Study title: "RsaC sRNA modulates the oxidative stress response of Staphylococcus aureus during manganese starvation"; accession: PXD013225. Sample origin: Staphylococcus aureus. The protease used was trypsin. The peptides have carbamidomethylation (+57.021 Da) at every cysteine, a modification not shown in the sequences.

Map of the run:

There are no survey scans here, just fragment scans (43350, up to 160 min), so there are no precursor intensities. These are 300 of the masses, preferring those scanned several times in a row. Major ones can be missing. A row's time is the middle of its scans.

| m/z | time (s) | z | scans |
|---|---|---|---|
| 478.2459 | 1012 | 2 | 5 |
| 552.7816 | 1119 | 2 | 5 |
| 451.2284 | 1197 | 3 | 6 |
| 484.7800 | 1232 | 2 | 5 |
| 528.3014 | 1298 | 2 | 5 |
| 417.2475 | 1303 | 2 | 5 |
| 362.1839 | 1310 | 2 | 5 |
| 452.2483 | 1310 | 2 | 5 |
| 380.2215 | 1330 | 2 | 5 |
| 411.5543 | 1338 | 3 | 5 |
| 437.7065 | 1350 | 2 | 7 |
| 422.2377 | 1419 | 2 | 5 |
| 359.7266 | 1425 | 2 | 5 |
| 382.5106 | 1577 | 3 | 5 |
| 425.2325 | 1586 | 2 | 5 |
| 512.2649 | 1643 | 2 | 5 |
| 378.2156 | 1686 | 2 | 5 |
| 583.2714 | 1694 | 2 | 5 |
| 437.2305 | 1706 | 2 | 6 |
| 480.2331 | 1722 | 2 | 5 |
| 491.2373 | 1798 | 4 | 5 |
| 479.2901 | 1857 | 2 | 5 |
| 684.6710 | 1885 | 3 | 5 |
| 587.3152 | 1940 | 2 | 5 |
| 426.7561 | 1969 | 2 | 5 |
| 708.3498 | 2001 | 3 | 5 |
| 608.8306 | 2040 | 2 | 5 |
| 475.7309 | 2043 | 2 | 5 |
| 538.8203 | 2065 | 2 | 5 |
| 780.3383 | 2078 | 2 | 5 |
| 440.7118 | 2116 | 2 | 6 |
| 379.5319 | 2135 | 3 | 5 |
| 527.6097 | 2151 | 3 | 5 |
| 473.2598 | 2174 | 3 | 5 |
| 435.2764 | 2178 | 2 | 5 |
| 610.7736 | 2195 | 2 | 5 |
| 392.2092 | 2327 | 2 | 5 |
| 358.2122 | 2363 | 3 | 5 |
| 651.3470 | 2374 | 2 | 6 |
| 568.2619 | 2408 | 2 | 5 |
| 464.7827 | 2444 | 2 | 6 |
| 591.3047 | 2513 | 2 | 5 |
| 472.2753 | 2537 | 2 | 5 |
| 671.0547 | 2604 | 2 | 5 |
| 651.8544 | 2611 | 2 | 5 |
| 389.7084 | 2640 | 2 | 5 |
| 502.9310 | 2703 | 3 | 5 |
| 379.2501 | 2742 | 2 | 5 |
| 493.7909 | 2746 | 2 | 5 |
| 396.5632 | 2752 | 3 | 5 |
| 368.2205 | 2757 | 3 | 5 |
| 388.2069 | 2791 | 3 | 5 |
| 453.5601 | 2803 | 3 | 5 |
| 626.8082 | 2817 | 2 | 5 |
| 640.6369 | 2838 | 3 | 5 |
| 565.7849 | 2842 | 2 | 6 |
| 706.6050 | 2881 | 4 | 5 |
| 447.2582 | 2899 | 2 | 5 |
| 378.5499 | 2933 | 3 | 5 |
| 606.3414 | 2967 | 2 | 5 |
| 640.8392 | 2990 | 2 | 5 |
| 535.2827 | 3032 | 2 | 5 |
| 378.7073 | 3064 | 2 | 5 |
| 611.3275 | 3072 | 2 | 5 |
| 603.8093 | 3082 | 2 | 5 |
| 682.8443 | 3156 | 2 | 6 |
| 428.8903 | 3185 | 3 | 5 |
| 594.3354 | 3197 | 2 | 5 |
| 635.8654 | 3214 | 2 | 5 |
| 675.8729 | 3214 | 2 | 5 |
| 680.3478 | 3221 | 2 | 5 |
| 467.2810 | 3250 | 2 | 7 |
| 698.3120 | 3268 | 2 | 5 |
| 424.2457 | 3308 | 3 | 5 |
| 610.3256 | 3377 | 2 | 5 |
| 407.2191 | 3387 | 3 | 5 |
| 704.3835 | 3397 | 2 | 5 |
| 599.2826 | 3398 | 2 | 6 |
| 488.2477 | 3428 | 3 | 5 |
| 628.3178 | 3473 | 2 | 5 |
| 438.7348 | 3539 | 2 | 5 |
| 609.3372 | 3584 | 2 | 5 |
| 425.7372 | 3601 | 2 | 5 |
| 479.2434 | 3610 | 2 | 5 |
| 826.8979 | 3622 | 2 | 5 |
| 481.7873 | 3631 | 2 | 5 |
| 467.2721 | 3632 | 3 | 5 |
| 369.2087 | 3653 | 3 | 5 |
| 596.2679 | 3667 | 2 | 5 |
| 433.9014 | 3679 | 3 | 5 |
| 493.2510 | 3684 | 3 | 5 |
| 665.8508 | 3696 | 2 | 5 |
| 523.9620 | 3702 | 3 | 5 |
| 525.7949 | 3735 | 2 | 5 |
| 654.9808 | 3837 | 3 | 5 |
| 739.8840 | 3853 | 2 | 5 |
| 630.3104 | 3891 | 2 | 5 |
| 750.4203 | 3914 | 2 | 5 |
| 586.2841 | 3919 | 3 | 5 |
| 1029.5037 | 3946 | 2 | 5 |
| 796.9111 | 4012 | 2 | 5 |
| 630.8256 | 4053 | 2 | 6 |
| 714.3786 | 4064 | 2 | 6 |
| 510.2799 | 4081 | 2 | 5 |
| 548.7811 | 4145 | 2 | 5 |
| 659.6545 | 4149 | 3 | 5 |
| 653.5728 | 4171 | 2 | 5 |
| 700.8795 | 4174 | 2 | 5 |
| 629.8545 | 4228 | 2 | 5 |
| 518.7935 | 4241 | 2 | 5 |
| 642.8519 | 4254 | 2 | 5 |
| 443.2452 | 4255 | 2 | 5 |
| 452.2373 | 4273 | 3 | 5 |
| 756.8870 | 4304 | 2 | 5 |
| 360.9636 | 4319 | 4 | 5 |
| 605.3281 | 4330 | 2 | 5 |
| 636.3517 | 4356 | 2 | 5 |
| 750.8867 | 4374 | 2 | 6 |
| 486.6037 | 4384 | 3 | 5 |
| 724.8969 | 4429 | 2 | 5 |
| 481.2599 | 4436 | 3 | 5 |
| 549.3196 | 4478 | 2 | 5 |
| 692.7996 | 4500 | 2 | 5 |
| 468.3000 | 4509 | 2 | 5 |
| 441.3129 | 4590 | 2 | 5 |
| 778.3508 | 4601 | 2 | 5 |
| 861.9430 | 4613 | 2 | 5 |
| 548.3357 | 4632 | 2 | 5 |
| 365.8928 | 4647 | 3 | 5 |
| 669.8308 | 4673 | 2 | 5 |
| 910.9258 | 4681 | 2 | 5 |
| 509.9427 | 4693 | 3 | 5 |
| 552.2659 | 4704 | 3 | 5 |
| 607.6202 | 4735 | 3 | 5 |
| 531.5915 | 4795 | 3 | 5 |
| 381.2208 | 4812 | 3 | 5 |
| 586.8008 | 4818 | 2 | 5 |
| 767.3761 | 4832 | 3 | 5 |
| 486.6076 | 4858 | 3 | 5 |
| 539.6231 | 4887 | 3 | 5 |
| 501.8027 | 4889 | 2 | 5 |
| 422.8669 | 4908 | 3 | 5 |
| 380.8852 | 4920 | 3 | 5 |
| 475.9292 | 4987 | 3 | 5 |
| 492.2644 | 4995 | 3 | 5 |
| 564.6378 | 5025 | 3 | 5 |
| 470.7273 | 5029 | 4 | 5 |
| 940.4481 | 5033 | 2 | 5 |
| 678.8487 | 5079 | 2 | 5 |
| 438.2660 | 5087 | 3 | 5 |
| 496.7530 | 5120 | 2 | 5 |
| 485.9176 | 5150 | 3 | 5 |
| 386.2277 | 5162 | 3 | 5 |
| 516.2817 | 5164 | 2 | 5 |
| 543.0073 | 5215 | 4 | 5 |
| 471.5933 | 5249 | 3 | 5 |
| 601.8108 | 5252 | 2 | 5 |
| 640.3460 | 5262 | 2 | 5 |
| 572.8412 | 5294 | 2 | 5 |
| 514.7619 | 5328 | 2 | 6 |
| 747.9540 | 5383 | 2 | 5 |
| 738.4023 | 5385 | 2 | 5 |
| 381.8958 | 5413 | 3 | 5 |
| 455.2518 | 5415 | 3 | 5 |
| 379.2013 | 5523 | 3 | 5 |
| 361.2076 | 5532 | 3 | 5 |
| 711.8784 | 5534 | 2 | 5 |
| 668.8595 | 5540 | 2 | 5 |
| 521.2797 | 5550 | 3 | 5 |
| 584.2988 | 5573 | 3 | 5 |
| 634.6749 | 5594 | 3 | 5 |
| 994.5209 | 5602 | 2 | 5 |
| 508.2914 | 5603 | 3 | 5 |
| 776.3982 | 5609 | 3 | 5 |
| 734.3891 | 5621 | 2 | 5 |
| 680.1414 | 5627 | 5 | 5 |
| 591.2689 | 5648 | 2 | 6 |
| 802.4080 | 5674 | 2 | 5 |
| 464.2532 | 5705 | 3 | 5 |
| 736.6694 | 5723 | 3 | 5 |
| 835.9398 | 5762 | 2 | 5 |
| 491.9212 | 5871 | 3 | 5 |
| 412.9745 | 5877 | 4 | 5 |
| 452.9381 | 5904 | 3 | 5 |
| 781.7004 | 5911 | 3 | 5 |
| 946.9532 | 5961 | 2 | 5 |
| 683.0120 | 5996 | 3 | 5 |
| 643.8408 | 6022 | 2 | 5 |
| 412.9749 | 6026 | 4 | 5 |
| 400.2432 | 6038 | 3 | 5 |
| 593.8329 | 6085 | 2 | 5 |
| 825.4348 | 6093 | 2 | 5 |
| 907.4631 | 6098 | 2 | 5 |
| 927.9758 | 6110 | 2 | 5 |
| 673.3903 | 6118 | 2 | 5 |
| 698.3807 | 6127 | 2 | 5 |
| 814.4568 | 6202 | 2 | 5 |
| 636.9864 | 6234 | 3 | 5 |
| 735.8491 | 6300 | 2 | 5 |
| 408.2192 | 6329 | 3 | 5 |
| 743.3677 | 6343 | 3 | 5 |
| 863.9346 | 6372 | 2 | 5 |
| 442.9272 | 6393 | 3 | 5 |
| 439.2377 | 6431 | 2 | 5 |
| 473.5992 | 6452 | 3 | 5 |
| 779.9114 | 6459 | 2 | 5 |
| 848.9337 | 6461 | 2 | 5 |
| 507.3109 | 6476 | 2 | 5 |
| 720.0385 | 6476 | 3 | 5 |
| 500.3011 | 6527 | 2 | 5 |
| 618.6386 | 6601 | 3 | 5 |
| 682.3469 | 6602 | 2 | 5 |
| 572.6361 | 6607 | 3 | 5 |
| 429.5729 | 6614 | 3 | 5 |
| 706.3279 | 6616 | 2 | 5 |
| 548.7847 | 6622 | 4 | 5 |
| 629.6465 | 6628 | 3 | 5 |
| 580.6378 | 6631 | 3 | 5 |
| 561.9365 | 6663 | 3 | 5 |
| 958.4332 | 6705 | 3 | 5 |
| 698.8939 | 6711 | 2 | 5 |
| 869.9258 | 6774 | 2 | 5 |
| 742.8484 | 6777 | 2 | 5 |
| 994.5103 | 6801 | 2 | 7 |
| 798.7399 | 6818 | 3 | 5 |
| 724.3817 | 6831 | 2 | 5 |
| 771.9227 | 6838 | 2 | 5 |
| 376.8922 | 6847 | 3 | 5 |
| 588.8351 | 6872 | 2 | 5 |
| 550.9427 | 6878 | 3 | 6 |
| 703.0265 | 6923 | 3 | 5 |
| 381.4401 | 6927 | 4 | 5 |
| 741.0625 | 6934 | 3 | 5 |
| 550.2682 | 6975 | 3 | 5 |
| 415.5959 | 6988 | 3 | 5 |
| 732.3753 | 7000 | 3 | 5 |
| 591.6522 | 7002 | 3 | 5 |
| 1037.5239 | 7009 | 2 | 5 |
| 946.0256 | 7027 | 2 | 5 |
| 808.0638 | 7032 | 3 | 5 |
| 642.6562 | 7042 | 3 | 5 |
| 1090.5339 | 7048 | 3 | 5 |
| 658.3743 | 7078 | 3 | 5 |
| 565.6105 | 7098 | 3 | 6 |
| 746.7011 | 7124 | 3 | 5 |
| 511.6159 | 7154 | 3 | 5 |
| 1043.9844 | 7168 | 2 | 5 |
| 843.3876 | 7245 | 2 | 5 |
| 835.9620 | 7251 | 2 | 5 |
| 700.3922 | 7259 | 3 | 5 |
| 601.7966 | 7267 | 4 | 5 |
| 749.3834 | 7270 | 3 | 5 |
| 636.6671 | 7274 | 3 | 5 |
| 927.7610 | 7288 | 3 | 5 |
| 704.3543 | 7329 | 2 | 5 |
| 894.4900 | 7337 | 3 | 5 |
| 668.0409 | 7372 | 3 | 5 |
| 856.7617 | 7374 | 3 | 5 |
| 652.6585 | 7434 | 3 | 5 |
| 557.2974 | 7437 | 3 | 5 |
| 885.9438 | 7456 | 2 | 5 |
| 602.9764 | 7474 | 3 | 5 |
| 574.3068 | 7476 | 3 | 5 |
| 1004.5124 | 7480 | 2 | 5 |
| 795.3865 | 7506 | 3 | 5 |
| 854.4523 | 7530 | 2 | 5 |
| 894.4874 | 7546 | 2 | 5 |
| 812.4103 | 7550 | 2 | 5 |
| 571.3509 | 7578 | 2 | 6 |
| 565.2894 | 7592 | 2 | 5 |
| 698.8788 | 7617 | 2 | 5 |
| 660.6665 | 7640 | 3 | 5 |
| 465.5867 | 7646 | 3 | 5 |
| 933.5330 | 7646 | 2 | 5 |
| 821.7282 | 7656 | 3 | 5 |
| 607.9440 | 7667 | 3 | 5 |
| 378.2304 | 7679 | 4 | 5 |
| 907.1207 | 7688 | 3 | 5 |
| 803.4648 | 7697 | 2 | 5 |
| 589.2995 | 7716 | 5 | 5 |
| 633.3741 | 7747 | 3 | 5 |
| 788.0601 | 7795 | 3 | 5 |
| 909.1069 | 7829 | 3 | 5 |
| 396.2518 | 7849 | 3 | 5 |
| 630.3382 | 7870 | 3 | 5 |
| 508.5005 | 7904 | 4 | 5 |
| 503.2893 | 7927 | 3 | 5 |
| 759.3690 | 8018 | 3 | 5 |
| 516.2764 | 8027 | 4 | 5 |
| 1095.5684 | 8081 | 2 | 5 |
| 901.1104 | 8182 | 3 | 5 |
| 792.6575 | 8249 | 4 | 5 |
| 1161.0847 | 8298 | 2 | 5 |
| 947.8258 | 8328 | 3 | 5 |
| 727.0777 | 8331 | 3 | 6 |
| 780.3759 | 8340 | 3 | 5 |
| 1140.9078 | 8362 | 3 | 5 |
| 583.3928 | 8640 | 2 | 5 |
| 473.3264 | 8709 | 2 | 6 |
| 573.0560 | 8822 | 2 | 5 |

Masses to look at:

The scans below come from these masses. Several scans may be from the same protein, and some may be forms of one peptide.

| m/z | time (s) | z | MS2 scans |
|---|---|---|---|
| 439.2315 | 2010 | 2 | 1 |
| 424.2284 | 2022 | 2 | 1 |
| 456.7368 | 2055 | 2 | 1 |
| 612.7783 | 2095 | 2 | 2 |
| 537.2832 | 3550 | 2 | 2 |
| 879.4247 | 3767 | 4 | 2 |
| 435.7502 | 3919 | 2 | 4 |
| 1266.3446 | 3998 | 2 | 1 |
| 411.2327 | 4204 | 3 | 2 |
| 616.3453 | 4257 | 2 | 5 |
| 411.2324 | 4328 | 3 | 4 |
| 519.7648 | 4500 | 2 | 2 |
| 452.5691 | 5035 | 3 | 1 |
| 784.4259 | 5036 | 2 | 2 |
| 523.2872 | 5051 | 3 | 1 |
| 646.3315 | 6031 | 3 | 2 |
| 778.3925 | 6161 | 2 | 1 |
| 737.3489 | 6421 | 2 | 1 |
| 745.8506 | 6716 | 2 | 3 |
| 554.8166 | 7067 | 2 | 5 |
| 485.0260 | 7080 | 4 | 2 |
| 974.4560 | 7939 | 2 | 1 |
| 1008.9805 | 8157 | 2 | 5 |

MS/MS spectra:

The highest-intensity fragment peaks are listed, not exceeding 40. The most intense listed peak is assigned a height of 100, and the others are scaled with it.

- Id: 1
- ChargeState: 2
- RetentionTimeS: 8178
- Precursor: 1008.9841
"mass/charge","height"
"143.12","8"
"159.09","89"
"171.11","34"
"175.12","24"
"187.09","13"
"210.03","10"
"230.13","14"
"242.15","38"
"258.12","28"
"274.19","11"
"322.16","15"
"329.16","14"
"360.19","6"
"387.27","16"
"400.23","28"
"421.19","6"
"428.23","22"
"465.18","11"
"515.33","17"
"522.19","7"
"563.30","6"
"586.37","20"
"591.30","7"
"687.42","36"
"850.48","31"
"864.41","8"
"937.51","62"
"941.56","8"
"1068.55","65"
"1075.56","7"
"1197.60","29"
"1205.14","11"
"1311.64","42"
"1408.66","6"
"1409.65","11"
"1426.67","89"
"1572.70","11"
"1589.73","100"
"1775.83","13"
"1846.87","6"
Candidates:
1. VAAWYDNEMSYTAQLVR - 90%
Ion assignments:
* 143.12 = a2
* 159.09 = W immonium
* 171.11 = b2
* 175.12 = y1
* 230.13 = AW-CO internal
* 242.15 = b3
* 258.12 = AW internal
* 274.19 = y2
* 329.16 = AAW internal
* 387.27 = y3
* 400.23 = a4
* 421.19 = AWY internal
* 428.23 = b4
* 465.18 = WYD internal
* 515.33 = y4
* 522.19 = YDNE internal
* 563.30 = a5
* 586.37 = y5
* 591.30 = b5
* 687.42 = y6
* 850.48 = y7
* 937.51 = y8
* 1068.55 = y9
* 1197.60 = y10
* 1311.64 = y11
* 1408.66 = y12-H2O
* 1409.65 = y12-NH3
* 1426.67 = y12
* 1572.70 = y13-NH3
* 1589.73 = y13
* 1775.83 = y14

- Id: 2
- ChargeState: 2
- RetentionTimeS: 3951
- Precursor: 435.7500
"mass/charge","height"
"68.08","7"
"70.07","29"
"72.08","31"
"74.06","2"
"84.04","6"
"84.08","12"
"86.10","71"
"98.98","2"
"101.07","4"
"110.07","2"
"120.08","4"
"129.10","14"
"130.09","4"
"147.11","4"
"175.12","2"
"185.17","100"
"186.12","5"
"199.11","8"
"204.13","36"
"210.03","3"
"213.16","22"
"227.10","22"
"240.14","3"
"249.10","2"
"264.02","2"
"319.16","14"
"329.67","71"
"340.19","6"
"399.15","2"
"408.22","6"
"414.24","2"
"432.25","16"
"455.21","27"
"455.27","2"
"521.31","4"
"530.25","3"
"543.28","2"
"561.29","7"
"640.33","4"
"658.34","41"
Candidates:
1. VIPEIDGK - 99%
Ion assignments:
* 70.07 = P immonium
* 72.08 = V immonium
* 84.04 = E-H2O immonium
* 84.08 = K-NH3 immonium
* 86.10 = L/I immonium
* 129.10 = y1-H2O
* 130.09 = y1-NH3
* 147.11 = y1
* 185.17 = a2
* 186.12 = y2-H2O
* 199.11 = PE-CO internal
* 204.13 = y2
* 213.16 = b2
* 227.10 = PE internal
* 319.16 = y3
* 329.67 = y6²⁺
* 340.19 = IPE internal
* 414.24 = y4-H2O
* 432.25 = y4
* 455.21 = PEID internal
* 543.28 = y5-H2O
* 561.29 = y5
* 640.33 = y6-H2O
* 658.34 = y6

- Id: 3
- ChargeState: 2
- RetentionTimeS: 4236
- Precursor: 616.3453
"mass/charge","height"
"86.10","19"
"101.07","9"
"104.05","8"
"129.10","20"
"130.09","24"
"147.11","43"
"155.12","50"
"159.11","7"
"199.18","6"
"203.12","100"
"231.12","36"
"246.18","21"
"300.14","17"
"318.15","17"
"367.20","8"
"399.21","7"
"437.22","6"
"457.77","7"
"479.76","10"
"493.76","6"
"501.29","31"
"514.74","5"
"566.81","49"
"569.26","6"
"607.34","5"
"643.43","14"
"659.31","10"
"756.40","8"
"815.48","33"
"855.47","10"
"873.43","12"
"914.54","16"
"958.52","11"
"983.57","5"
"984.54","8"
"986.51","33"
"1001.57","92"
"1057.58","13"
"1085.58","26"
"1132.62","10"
Candidates:
1. VMSVGDRQLVK - 99%
Ion assignments:
* 86.10 = L/I immonium
* 101.07 = Q immonium
* 104.05 = M immonium
* 129.10 = y1-H2O
* 130.09 = y1-NH3
* 147.11 = y1
* 203.12 = a2
* 231.12 = b2
* 246.18 = y2
* 300.14 = b3-H2O
* 318.15 = b3
* 399.21 = b4-H2O
* 437.22 = b8²⁺
* 457.77 = y8²⁺
* 493.76 = b9²⁺
* 501.29 = y9²⁺
* 566.81 = y10²⁺
* 607.34 = prec-H2O²⁺
* 643.43 = y5
* 815.48 = y7
* 873.43 = b8
* 914.54 = y8
* 958.52 = a9
* 983.57 = y9-H2O
* 984.54 = y9-NH3
* 986.51 = b9
* 1001.57 = y9
* 1057.58 = a10
* 1085.58 = b10
* 1132.62 = y10

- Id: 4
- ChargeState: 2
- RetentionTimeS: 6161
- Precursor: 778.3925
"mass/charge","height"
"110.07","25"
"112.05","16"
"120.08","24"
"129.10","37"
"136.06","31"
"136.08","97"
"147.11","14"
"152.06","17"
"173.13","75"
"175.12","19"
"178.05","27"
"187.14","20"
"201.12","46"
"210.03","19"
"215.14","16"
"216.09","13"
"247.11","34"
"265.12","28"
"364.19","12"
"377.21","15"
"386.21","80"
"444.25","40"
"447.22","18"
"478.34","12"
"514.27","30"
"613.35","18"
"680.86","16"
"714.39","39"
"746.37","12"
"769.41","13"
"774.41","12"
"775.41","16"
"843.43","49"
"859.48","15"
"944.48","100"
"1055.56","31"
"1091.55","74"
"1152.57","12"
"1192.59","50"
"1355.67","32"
Candidates:
1. SIYTFTETVQPNR - 99%
Ion assignments:
* 120.08 = F immonium
* 136.08 = Y immonium
* 173.13 = a2
* 175.12 = y1
* 201.12 = b2
* 247.11 = YT-H2O internal
* 265.12 = YT internal
* 364.19 = b3
* 386.21 = y3
* 447.22 = b4-H2O
* 514.27 = y4
* 613.35 = y5
* 714.39 = y6
* 843.43 = y7
* 944.48 = y8
* 1091.55 = y9
* 1152.57 = b10-H2O
* 1192.59 = y10
* 1355.67 = y11

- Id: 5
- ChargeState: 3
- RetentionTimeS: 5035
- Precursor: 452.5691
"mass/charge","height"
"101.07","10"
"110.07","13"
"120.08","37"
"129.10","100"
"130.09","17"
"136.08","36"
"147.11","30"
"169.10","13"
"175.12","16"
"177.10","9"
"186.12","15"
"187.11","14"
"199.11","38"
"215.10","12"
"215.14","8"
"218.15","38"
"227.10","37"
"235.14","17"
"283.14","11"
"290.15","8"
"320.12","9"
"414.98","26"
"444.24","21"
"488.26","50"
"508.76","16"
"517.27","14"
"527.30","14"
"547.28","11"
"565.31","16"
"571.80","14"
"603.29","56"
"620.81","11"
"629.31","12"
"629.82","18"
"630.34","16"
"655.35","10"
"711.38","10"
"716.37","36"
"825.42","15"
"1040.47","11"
Candidates:
1. PEIDGKLDGGAQR - 99%
Ion assignments:
* 101.07 = Q immonium
* 175.12 = y1
* 199.11 = a2
* 227.10 = b2
* 488.26 = y5
* 508.76 = y10²⁺
* 603.29 = y6
* 629.82 = y12²⁺
* 716.37 = y7

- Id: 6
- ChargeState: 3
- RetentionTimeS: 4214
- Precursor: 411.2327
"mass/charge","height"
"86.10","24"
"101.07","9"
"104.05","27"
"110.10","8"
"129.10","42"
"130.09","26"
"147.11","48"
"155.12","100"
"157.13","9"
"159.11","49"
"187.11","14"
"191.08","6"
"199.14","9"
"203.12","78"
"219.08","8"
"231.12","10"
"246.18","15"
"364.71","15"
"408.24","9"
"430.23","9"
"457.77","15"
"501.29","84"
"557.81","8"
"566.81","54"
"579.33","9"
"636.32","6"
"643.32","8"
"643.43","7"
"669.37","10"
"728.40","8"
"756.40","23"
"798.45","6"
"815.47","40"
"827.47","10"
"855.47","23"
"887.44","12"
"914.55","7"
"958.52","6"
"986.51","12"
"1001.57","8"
The same neutral mass as scan 3, at another charge and at about the same time. Recurring here: that scan's y2, y5, y7, y8, y8²⁺, y9, y9²⁺ and y10²⁺.
Candidates:
1. VMSVGDRQLVK - 99%
Ion assignments:
* 86.10 = L/I immonium
* 101.07 = Q immonium
* 104.05 = M immonium
* 129.10 = y1-H2O
* 130.09 = y1-NH3
* 147.11 = y1
* 159.11 = SV-CO internal
* 187.11 = SV internal
* 191.08 = MS-CO internal
* 203.12 = a2
* 219.08 = MS internal
* 231.12 = b2
* 246.18 = y2
* 408.24 = y7²⁺
* 457.77 = y8²⁺
* 501.29 = y9²⁺
* 557.81 = y10-H2O²⁺
* 566.81 = y10²⁺
* 643.43 = y5
* 798.45 = y7-NH3
* 815.47 = y7
* 914.55 = y8
* 986.51 = b9
* 1001.57 = y9

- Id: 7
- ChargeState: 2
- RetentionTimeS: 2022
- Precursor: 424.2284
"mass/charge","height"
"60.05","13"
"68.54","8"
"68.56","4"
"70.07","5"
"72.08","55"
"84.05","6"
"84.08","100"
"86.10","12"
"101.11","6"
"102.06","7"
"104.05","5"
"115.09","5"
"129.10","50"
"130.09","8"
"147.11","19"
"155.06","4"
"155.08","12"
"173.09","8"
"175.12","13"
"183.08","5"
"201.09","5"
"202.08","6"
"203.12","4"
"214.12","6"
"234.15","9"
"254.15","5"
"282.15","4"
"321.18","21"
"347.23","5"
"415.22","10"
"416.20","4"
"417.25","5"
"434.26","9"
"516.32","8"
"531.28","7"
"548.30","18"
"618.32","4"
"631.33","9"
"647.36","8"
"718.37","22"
Candidates:
1. EAVNLSSK - 98%
Ion assignments:
* 60.05 = S immonium
* 72.08 = V immonium
* 84.05 = E-H2O immonium
* 84.08 = K-NH3 immonium
* 86.10 = L/I immonium
* 101.11 = K immonium
* 102.06 = a1
* 129.10 = y1-H2O
* 130.09 = y1-NH3
* 147.11 = y1
* 173.09 = a2
* 183.08 = b2-H2O
* 201.09 = b2
* 234.15 = y2
* 282.15 = b3-H2O
* 321.18 = y3
* 415.22 = prec-H2O²⁺
* 434.26 = y4
* 531.28 = y5-NH3
* 548.30 = y5

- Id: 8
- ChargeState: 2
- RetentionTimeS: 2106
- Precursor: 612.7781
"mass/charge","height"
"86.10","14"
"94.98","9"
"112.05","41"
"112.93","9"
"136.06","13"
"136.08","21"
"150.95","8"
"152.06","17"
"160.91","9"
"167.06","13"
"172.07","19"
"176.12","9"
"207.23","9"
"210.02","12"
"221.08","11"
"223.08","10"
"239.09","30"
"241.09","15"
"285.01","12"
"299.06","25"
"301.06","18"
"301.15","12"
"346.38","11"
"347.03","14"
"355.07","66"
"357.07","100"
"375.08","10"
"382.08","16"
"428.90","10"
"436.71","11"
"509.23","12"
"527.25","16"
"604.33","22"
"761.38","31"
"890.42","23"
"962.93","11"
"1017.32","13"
Candidates:
1. GNYEEAKREE - 90%
Ion assignments:
* 136.08 = Y immonium
* 172.07 = b2
* 436.71 = y7-H2O²⁺
* 527.25 = y8²⁺
* 761.38 = y6
* 890.42 = y7

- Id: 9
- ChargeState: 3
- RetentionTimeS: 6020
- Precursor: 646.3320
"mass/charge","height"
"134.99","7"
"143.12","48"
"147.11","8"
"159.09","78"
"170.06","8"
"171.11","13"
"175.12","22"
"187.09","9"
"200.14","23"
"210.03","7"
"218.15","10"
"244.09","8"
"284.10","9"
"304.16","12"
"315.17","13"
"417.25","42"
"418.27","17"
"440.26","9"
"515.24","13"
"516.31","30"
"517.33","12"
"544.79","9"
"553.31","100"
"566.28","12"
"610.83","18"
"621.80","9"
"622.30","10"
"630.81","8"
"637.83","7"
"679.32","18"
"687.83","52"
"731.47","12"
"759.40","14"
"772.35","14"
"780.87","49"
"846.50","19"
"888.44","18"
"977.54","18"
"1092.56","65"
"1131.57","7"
Candidates: no confident match

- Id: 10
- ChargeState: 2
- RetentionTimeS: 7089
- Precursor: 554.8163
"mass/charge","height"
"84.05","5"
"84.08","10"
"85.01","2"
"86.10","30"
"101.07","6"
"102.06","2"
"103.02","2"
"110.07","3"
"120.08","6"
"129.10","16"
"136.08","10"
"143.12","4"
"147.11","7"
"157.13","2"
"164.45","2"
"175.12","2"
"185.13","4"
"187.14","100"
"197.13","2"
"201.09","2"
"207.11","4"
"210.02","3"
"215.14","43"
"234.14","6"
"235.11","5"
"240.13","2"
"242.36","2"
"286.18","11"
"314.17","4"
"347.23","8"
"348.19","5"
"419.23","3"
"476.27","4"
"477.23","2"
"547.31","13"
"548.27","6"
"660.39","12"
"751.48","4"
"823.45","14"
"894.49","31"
Candidates:
1. TLAYLAELSK - 99%
Ion assignments:
* 84.05 = E-H2O immonium
* 84.08 = K-NH3 immonium
* 86.10 = L/I immonium
* 102.06 = E immonium
* 129.10 = y1-H2O
* 136.08 = Y immonium
* 147.11 = y1
* 157.13 = LA-CO internal
* 185.13 = LA internal
* 187.14 = a2
* 197.13 = b2-H2O
* 201.09 = AE internal
* 207.11 = AY-CO internal
* 215.14 = b2
* 234.14 = y2
* 235.11 = AY internal
* 286.18 = b3
* 314.17 = LAE internal
* 347.23 = y3
* 348.19 = LAY internal
* 419.23 = AYLA internal
* 476.27 = y4
* 547.31 = y5
* 660.39 = y6
* 823.45 = y7
* 894.49 = y8

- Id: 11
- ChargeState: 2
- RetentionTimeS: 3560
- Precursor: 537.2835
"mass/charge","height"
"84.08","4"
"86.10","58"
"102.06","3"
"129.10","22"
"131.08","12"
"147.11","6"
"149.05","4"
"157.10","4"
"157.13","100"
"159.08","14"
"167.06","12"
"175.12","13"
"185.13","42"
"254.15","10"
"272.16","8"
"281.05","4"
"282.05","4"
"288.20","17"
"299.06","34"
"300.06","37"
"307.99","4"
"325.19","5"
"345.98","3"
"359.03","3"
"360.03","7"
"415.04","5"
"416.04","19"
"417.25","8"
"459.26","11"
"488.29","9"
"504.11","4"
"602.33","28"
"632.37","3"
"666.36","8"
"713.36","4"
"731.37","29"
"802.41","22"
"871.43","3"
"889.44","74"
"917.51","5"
Candidates:
1. ALSAENAELR - 99%
Ion assignments:
* 86.10 = L/I immonium
* 102.06 = E immonium
* 131.08 = SA-CO internal
* 157.13 = a2
* 159.08 = SA internal
* 175.12 = y1
* 185.13 = b2
* 254.15 = b3-H2O
* 272.16 = b3
* 288.20 = y2
* 325.19 = b4-H2O
* 417.25 = y3
* 488.29 = y4
* 602.33 = y5
* 713.36 = y6-H2O
* 731.37 = y6
* 802.41 = y7
* 871.43 = y8-H2O
* 889.44 = y8

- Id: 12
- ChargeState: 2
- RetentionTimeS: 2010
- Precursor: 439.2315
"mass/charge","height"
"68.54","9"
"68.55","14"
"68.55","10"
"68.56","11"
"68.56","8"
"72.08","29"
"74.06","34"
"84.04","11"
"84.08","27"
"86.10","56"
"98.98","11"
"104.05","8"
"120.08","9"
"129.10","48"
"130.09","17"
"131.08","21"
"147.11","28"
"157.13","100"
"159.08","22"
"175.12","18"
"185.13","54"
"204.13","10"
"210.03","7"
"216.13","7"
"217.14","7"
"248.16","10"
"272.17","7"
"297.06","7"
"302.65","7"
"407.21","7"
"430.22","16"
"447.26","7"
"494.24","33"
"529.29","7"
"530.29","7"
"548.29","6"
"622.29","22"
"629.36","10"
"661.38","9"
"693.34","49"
Candidates:
1. ALAQSTMR - 99%
Ion assignments:
* 74.06 = T immonium
* 84.04 = Q-NH3 immonium
* 86.10 = L/I immonium
* 104.05 = M immonium
* 157.13 = a2
* 175.12 = y1
* 185.13 = b2
* 302.65 = y5-H2O²⁺
* 407.21 = y3
* 430.22 = prec-H2O²⁺
* 494.24 = y4
* 622.29 = y5
* 693.34 = y6

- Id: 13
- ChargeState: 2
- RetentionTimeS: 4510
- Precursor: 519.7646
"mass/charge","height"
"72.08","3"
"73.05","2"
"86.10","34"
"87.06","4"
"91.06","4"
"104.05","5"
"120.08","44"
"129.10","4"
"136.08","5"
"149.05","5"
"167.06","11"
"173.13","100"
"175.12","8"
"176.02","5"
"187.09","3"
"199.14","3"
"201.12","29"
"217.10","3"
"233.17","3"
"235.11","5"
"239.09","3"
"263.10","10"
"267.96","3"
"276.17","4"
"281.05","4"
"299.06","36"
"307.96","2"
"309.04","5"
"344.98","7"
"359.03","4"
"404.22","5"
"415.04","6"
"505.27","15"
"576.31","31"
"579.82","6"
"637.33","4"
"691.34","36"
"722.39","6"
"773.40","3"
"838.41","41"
Candidates:
1. SLFDATQTR - 99%
Ion assignments:
* 86.10 = L/I immonium
* 120.08 = F immonium
* 173.13 = a2
* 175.12 = y1
* 201.12 = b2
* 263.10 = FD internal
* 276.17 = y2
* 404.22 = y3
* 505.27 = y4
* 576.31 = y5
* 691.34 = y6
* 838.41 = y7

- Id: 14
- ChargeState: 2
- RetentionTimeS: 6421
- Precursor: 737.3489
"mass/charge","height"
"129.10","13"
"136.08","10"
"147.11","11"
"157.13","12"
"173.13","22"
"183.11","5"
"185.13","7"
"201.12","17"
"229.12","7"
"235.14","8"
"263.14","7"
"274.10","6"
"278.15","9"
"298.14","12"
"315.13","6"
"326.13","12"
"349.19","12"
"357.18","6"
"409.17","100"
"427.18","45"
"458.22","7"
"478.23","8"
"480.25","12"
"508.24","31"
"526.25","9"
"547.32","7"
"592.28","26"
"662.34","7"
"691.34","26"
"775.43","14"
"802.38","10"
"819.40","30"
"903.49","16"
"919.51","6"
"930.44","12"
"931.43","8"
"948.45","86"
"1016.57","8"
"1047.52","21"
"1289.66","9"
Candidates:
1. [Gln->pyro-Glu]-QDVTVEQVNEAMK - 99%
Ion assignments:
* 129.10 = y1-H2O
* 147.11 = y1
* 173.13 = VT-CO internal
* 183.11 = VT-H2O internal
* 201.12 = VT internal
* 229.12 = VE internal
* 278.15 = y2
* 298.14 = a3
* 315.13 = NEA internal
* 326.13 = b3
* 349.19 = y3
* 357.18 = VEQ internal
* 409.17 = b4-H2O
* 427.18 = b4
* 478.23 = y4
* 508.24 = b5-H2O
* 526.25 = b5
* 592.28 = y5
* 691.34 = y6
* 802.38 = y7-NH3
* 819.40 = y7
* 930.44 = y8-H2O
* 931.43 = y8-NH3
* 948.45 = y8
* 1047.52 = y9
Another precursor seems to contribute: AISDALQIDSATIR, charge 2, m/z 737.40; its peaks: b2 185.13, b5 458.22, y5 547.32, y6 662.34, y7 775.43, y8 903.49, y9 1016.57

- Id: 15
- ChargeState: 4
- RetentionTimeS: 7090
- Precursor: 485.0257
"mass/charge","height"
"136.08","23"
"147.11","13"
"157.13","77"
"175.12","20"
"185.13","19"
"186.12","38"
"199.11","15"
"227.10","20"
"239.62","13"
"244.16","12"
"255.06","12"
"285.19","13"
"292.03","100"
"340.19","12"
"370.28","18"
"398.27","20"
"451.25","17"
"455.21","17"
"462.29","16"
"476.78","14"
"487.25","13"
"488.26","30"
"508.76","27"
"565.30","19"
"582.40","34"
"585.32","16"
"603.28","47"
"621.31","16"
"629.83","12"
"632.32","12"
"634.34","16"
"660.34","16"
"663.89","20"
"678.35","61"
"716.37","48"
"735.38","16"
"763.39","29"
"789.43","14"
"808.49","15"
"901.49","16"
Compared with scan 5, the neutral mass is about 581.39 Da heavier. Recurring here: scan 5's y1, y5, y6, y7, y10²⁺ and y12²⁺. Shifted by that mass: scan 5's b2 to 808.49 (b8 here).
Candidates:
1. AIGKVIPEIDGKLDGGAQR - 99%
Ion assignments:
* 157.13 = a2
* 175.12 = y1
* 185.13 = b2
* 186.12 = GK internal
* 199.11 = PE-CO internal
* 227.10 = PE internal
* 285.19 = GKV internal
* 340.19 = IPE internal
* 398.27 = IGKV internal
* 451.25 = y9²⁺
* 455.21 = PEID internal
* 488.26 = y5
* 508.76 = y10²⁺
* 565.30 = y11²⁺
* 582.40 = b6
* 603.28 = y6
* 621.31 = y12-NH3²⁺
* 629.83 = y12²⁺
* 678.35 = y13²⁺
* 716.37 = y7
* 808.49 = b8
* 901.49 = y9

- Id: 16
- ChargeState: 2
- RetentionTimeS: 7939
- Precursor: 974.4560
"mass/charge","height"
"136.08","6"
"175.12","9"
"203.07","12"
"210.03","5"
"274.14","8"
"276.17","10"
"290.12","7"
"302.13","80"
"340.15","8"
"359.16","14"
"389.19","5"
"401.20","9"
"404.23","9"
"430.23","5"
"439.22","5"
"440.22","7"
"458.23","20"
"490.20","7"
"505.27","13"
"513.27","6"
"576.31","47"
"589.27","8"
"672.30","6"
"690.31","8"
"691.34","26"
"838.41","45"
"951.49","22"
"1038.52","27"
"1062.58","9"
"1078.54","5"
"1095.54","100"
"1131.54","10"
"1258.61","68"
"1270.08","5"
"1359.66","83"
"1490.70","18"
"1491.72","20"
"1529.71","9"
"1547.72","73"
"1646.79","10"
Relative to scan 13, this peptide measures about 909.38 Da heavier. The peaks in common include scan 13's y1, y2, y3, y4, y5, y6 and y7.
Candidates:
1. SDVVGMTYGSLFDATQTR - 99%
Ion assignments:
* 136.08 = Y immonium
* 175.12 = y1
* 203.07 = b2
* 274.14 = a3
* 276.17 = y2
* 290.12 = GMT internal
* 302.13 = b3
* 389.19 = VGMT internal
* 401.20 = b4
* 404.23 = y3
* 430.23 = a5
* 440.22 = b5-H2O
* 458.23 = b5
* 505.27 = y4
* 576.31 = y5
* 589.27 = b6
* 672.30 = b7-H2O
* 690.31 = b7
* 691.34 = y6
* 838.41 = y7
* 951.49 = y8
* 1038.52 = y9
* 1095.54 = y10
* 1258.61 = y11
* 1359.66 = y12
* 1490.70 = y13
* 1529.71 = y14-H2O
* 1547.72 = y14
* 1646.79 = y15

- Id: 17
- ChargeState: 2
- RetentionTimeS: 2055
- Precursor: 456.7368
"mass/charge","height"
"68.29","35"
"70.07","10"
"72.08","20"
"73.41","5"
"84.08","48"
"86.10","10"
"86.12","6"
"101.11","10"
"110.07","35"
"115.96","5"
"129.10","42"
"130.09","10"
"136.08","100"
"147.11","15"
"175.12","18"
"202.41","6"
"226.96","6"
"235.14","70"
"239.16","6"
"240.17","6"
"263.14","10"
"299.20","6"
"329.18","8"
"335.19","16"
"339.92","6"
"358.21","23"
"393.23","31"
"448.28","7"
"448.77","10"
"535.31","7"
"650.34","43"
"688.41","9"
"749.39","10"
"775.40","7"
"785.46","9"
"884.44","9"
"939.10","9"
Candidates:
1. YVDTVSTK - 99%
Ion assignments:
* 72.08 = V immonium
* 84.08 = K-NH3 immonium
* 101.11 = K immonium
* 129.10 = y1-H2O
* 130.09 = y1-NH3
* 136.08 = Y immonium
* 147.11 = y1
* 235.14 = a2
* 263.14 = b2
* 335.19 = y3
* 535.31 = y5
* 650.34 = y6
* 749.39 = y7

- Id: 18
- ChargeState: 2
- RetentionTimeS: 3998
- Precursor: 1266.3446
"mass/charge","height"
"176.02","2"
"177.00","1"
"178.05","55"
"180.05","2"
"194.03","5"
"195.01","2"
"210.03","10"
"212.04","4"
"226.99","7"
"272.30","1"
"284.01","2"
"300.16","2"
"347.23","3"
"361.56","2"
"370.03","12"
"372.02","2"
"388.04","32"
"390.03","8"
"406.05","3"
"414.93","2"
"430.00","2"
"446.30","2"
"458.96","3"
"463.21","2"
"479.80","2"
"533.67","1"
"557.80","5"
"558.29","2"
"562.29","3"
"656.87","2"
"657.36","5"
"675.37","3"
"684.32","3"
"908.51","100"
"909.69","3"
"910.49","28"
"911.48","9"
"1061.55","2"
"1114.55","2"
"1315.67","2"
Candidates: unidentified

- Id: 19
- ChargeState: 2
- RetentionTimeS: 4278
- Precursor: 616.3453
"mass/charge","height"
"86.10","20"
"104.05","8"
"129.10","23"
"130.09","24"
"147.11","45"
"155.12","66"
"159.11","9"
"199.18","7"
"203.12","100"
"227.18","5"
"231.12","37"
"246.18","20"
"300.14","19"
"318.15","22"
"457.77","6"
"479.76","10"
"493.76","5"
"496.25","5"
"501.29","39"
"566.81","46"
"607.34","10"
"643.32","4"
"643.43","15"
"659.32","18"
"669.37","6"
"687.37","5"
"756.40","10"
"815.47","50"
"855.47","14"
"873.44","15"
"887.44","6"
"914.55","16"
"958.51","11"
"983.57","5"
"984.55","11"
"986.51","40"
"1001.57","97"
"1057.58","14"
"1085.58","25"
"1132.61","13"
The same precursor as scan 3. The peaks in common include that scan's y5, y7, y8, y8²⁺, y9, y9²⁺, y10 and y10²⁺.
Candidates:
1. VMSVGDRQLVK - 99%
Ion assignments:
* 86.10 = L/I immonium
* 104.05 = M immonium
* 129.10 = y1-H2O
* 130.09 = y1-NH3
* 147.11 = y1
* 203.12 = a2
* 231.12 = b2
* 246.18 = y2
* 300.14 = b3-H2O
* 318.15 = b3
* 457.77 = y8²⁺
* 493.76 = b9²⁺
* 501.29 = y9²⁺
* 566.81 = y10²⁺
* 607.34 = prec-H2O²⁺
* 643.43 = y5
* 815.47 = y7
* 914.55 = y8
* 958.51 = a9
* 983.57 = y9-H2O
* 984.55 = y9-NH3
* 986.51 = b9
* 1001.57 = y9
* 1057.58 = a10
* 1085.58 = b10
* 1132.61 = y10

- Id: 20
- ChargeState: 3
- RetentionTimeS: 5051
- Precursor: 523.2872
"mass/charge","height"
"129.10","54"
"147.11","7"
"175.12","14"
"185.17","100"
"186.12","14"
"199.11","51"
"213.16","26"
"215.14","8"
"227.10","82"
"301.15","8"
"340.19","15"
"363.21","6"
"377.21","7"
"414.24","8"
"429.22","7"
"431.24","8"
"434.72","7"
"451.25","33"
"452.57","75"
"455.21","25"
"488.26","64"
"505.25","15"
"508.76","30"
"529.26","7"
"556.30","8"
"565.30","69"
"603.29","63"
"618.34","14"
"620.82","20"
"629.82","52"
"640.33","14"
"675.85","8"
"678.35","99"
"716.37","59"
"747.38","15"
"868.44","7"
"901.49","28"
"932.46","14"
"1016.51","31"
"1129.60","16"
Against scan 5, this peptide measures about 212.15 Da heavier. The peaks in common include that scan's y1, y5, y6, y7, y10²⁺ and y12²⁺.
Candidates:
1. VIPEIDGKLDGGAQR - 99%
Ion assignments:
* 175.12 = y1
* 185.17 = a2
* 186.12 = GK internal
* 199.11 = PE-CO internal
* 213.16 = b2
* 227.10 = PE internal
* 301.15 = DGK internal
* 340.19 = IPE internal
* 414.24 = IDGK internal
* 431.24 = y4
* 451.25 = y9²⁺
* 452.57 = y13³⁺
* 455.21 = PEID internal
* 488.26 = y5
* 508.76 = y10²⁺
* 556.30 = y11-H2O²⁺
* 565.30 = y11²⁺
* 603.29 = y6
* 620.82 = y12-H2O²⁺
* 629.82 = y12²⁺
* 640.33 = PEIDGK internal
* 678.35 = y13²⁺
* 716.37 = y7
* 901.49 = y9
* 1016.51 = y10
* 1129.60 = y11

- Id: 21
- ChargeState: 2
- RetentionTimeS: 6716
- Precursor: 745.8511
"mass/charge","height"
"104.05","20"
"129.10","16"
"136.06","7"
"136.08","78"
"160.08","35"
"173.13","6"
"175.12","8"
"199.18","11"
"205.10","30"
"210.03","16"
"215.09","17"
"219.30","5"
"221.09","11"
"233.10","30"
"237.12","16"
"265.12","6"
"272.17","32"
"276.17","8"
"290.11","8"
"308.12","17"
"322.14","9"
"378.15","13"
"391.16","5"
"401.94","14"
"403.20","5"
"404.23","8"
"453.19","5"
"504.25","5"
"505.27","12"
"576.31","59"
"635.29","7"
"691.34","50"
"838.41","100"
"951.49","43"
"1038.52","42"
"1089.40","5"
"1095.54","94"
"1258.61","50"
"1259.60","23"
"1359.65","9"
Against scan 13, this peptide measures about 452.17 Da heavier. Recurring here: that scan's y1, y2, y3, y4, y5, y6 and y7.
Candidates:
1. MTYGSLFDATQTR - 99%
Ion assignments:
* 104.05 = M immonium
* 136.08 = Y immonium
* 175.12 = y1
* 205.10 = a2
* 215.09 = b2-H2O
* 221.09 = YG internal
* 233.10 = b2
* 237.12 = TY-CO internal
* 265.12 = TY internal
* 276.17 = y2
* 290.11 = YGS-H2O internal
* 308.12 = YGS internal
* 322.14 = TYG internal
* 378.15 = b3-H2O
* 404.23 = y3
* 453.19 = b4
* 505.27 = y4
* 576.31 = y5
* 635.29 = b6-H2O
* 691.34 = y6
* 838.41 = y7
* 951.49 = y8
* 1038.52 = y9
* 1095.54 = y10
* 1258.61 = y11
* 1359.65 = y12

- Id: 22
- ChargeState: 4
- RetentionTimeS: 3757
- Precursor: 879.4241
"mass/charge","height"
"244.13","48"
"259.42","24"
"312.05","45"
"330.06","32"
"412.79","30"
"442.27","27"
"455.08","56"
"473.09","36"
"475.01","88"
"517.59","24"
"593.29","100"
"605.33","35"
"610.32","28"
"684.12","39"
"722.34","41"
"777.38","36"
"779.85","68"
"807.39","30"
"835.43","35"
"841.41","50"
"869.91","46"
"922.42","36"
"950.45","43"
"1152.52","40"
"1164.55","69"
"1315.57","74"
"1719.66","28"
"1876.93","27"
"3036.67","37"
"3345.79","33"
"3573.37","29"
Candidates: none found

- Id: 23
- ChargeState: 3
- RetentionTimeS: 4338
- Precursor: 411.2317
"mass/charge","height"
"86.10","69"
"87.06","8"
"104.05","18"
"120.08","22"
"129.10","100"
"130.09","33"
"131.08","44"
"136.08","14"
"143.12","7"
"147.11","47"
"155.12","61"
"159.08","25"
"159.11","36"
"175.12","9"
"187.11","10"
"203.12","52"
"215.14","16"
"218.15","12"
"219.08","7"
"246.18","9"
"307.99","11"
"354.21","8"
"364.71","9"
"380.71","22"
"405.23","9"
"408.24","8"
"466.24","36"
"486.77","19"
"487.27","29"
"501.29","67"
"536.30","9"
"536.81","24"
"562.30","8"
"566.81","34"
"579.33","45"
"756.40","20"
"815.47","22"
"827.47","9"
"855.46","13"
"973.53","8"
Same neutral mass as scan 3, at another charge, but 2 min later. Shared peaks include that scan's y1, y2, y7, y9²⁺ and y10²⁺.
Candidates:
1. VMSVGDRQLVK - 99%
Ion assignments:
* 86.10 = L/I immonium
* 104.05 = M immonium
* 129.10 = y1-H2O
* 130.09 = y1-NH3
* 147.11 = y1
* 203.12 = a2
* 246.18 = y2
* 405.23 = prec-H2O³⁺
* 408.24 = y7²⁺
* 501.29 = y9²⁺
* 566.81 = y10²⁺
* 815.47 = y7

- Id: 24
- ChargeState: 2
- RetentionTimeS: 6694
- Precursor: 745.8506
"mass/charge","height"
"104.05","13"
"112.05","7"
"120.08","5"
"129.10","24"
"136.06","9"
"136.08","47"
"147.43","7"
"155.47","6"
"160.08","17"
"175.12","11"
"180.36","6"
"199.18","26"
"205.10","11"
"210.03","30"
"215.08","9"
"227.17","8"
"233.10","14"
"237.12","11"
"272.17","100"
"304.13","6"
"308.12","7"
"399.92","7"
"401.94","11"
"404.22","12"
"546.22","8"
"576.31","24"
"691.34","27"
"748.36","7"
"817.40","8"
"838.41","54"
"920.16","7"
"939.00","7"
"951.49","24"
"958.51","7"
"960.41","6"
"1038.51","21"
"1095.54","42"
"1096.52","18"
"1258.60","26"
Same precursor as scan 21 and at about the same time. The peaks in common include that scan's y3, y5, y6, y7, y8, y9, y10 and y11.
Candidates:
1. MTYGSLFDATQTR - 99%
Ion assignments:
* 104.05 = M immonium
* 120.08 = F immonium
* 136.08 = Y immonium
* 175.12 = y1
* 205.10 = a2
* 215.08 = b2-H2O
* 233.10 = b2
* 308.12 = YGS internal
* 404.22 = y3
* 576.31 = y5
* 691.34 = y6
* 838.41 = y7
* 951.49 = y8
* 1038.51 = y9
* 1095.54 = y10
* 1258.60 = y11

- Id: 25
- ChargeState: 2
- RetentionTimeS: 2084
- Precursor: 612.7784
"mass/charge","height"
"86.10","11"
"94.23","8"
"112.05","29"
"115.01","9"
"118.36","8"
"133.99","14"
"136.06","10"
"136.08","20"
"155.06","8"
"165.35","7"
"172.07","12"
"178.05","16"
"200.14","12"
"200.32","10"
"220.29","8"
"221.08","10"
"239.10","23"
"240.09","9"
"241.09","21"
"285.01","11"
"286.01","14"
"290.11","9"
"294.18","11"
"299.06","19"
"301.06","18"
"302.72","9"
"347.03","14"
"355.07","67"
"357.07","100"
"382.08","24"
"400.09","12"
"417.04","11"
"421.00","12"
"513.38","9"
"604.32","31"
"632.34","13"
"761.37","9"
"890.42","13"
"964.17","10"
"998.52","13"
The same precursor as scan 8 and at about the same time. Recurring here: scan 8's b2, y6 and y7.
Candidates:
1. GNYEEAKREE - 90%
Ion assignments:
* 136.08 = Y immonium
* 172.07 = b2
* 632.34 = y5
* 761.37 = y6
* 890.42 = y7

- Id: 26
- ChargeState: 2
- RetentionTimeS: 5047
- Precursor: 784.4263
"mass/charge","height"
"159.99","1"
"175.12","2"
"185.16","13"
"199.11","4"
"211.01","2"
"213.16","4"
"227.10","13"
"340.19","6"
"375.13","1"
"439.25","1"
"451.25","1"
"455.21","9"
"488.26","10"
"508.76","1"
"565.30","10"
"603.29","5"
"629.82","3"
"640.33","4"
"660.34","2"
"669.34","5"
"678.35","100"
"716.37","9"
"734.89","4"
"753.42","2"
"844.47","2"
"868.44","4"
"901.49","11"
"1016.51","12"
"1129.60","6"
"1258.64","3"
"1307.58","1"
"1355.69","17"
The same neutral mass as scan 20, in a different charge state and at about the same time. Recurring here: that scan's y9, y9²⁺, y10, y10²⁺, y11, y11²⁺, y12²⁺ and y13²⁺.
Candidates:
1. VIPEIDGKLDGGAQR - 99%
Ion assignments:
* 175.12 = y1
* 185.16 = a2
* 199.11 = PE-CO internal
* 213.16 = b2
* 227.10 = PE internal
* 340.19 = IPE internal
* 439.25 = b4
* 451.25 = y9²⁺
* 455.21 = PEID internal
* 488.26 = y5
* 508.76 = y10²⁺
* 565.30 = y11²⁺
* 603.29 = y6
* 629.82 = y12²⁺
* 640.33 = PEIDGK internal
* 669.34 = y13-H2O²⁺
* 678.35 = y13²⁺
* 716.37 = y7
* 734.89 = y14²⁺
* 844.47 = y8
* 901.49 = y9
* 1016.51 = y10
* 1129.60 = y11
* 1258.64 = y12
* 1355.69 = y13

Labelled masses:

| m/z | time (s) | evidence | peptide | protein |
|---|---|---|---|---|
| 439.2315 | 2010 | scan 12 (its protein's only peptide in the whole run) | ALAQSTMR | ssuE (rests on one peptide) |
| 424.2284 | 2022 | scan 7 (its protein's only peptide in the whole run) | EAVNLSSK | Flavin reductase family protein (A0A6B3IPI2) (rests on one peptide) |
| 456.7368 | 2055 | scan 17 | YVDTVSTK | NERD domain-containing protein (A0AAJ4YZ26) |
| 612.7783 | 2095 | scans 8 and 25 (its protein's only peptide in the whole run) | GNYEEAKREE | moaE (rests on one peptide) |
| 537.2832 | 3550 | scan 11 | ALSAENAELR | NERD domain-containing protein (A0AAJ4YZ26) |
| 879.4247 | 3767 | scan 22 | unknown | - |
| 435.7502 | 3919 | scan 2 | VIPEIDGK | gapA |
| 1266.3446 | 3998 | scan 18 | unknown | - |
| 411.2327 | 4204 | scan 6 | VMSVGDRQLVK | gapA |
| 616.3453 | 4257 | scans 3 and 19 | VMSVGDRQLVK | gapA |
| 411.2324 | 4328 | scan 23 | VMSVGDRQLVK | gapA |
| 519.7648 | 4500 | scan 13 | SLFDATQTR | gapA |
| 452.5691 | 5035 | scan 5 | PEIDGKLDGGAQR | gapA |
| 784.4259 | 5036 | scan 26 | VIPEIDGKLDGGAQR | gapA |
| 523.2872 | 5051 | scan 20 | VIPEIDGKLDGGAQR | gapA |
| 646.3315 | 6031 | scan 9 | unknown | - |
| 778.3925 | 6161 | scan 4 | SIYTFTETVQPNR | NERD domain-containing protein (A0AAJ4YZ26) |
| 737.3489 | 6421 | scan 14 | [Gln->pyro-Glu]-QDVTVEQVNEAMK | gapA |
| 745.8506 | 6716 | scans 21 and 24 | MTYGSLFDATQTR | gapA |
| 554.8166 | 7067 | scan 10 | TLAYLAELSK | gapA |
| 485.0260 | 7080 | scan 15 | AIGKVIPEIDGKLDGGAQR | gapA |
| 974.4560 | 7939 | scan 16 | SDVVGMTYGSLFDATQTR | gapA |
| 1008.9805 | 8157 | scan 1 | VAAWYDNEMSYTAQLVR | gapA |

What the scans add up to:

- Scans 1, 2, 3, 5, 6, 10, 13, 14, 15, 16, 19, 20, 21, 23, 24 and 26: 11 peptides of Glyceraldehyde-3-phosphate dehydrogenase (gapA, P0A038). These scans cover residues 216-234, 252-264 and 281-336 of its 336 residues.
- Scans 4, 11 and 17: 3 peptides of NERD domain-containing protein (SAMEA1531725_02478, A0AAJ4YZ26). These scans cover residues 45-54, 176-188 and 246-253 of its 284 residues.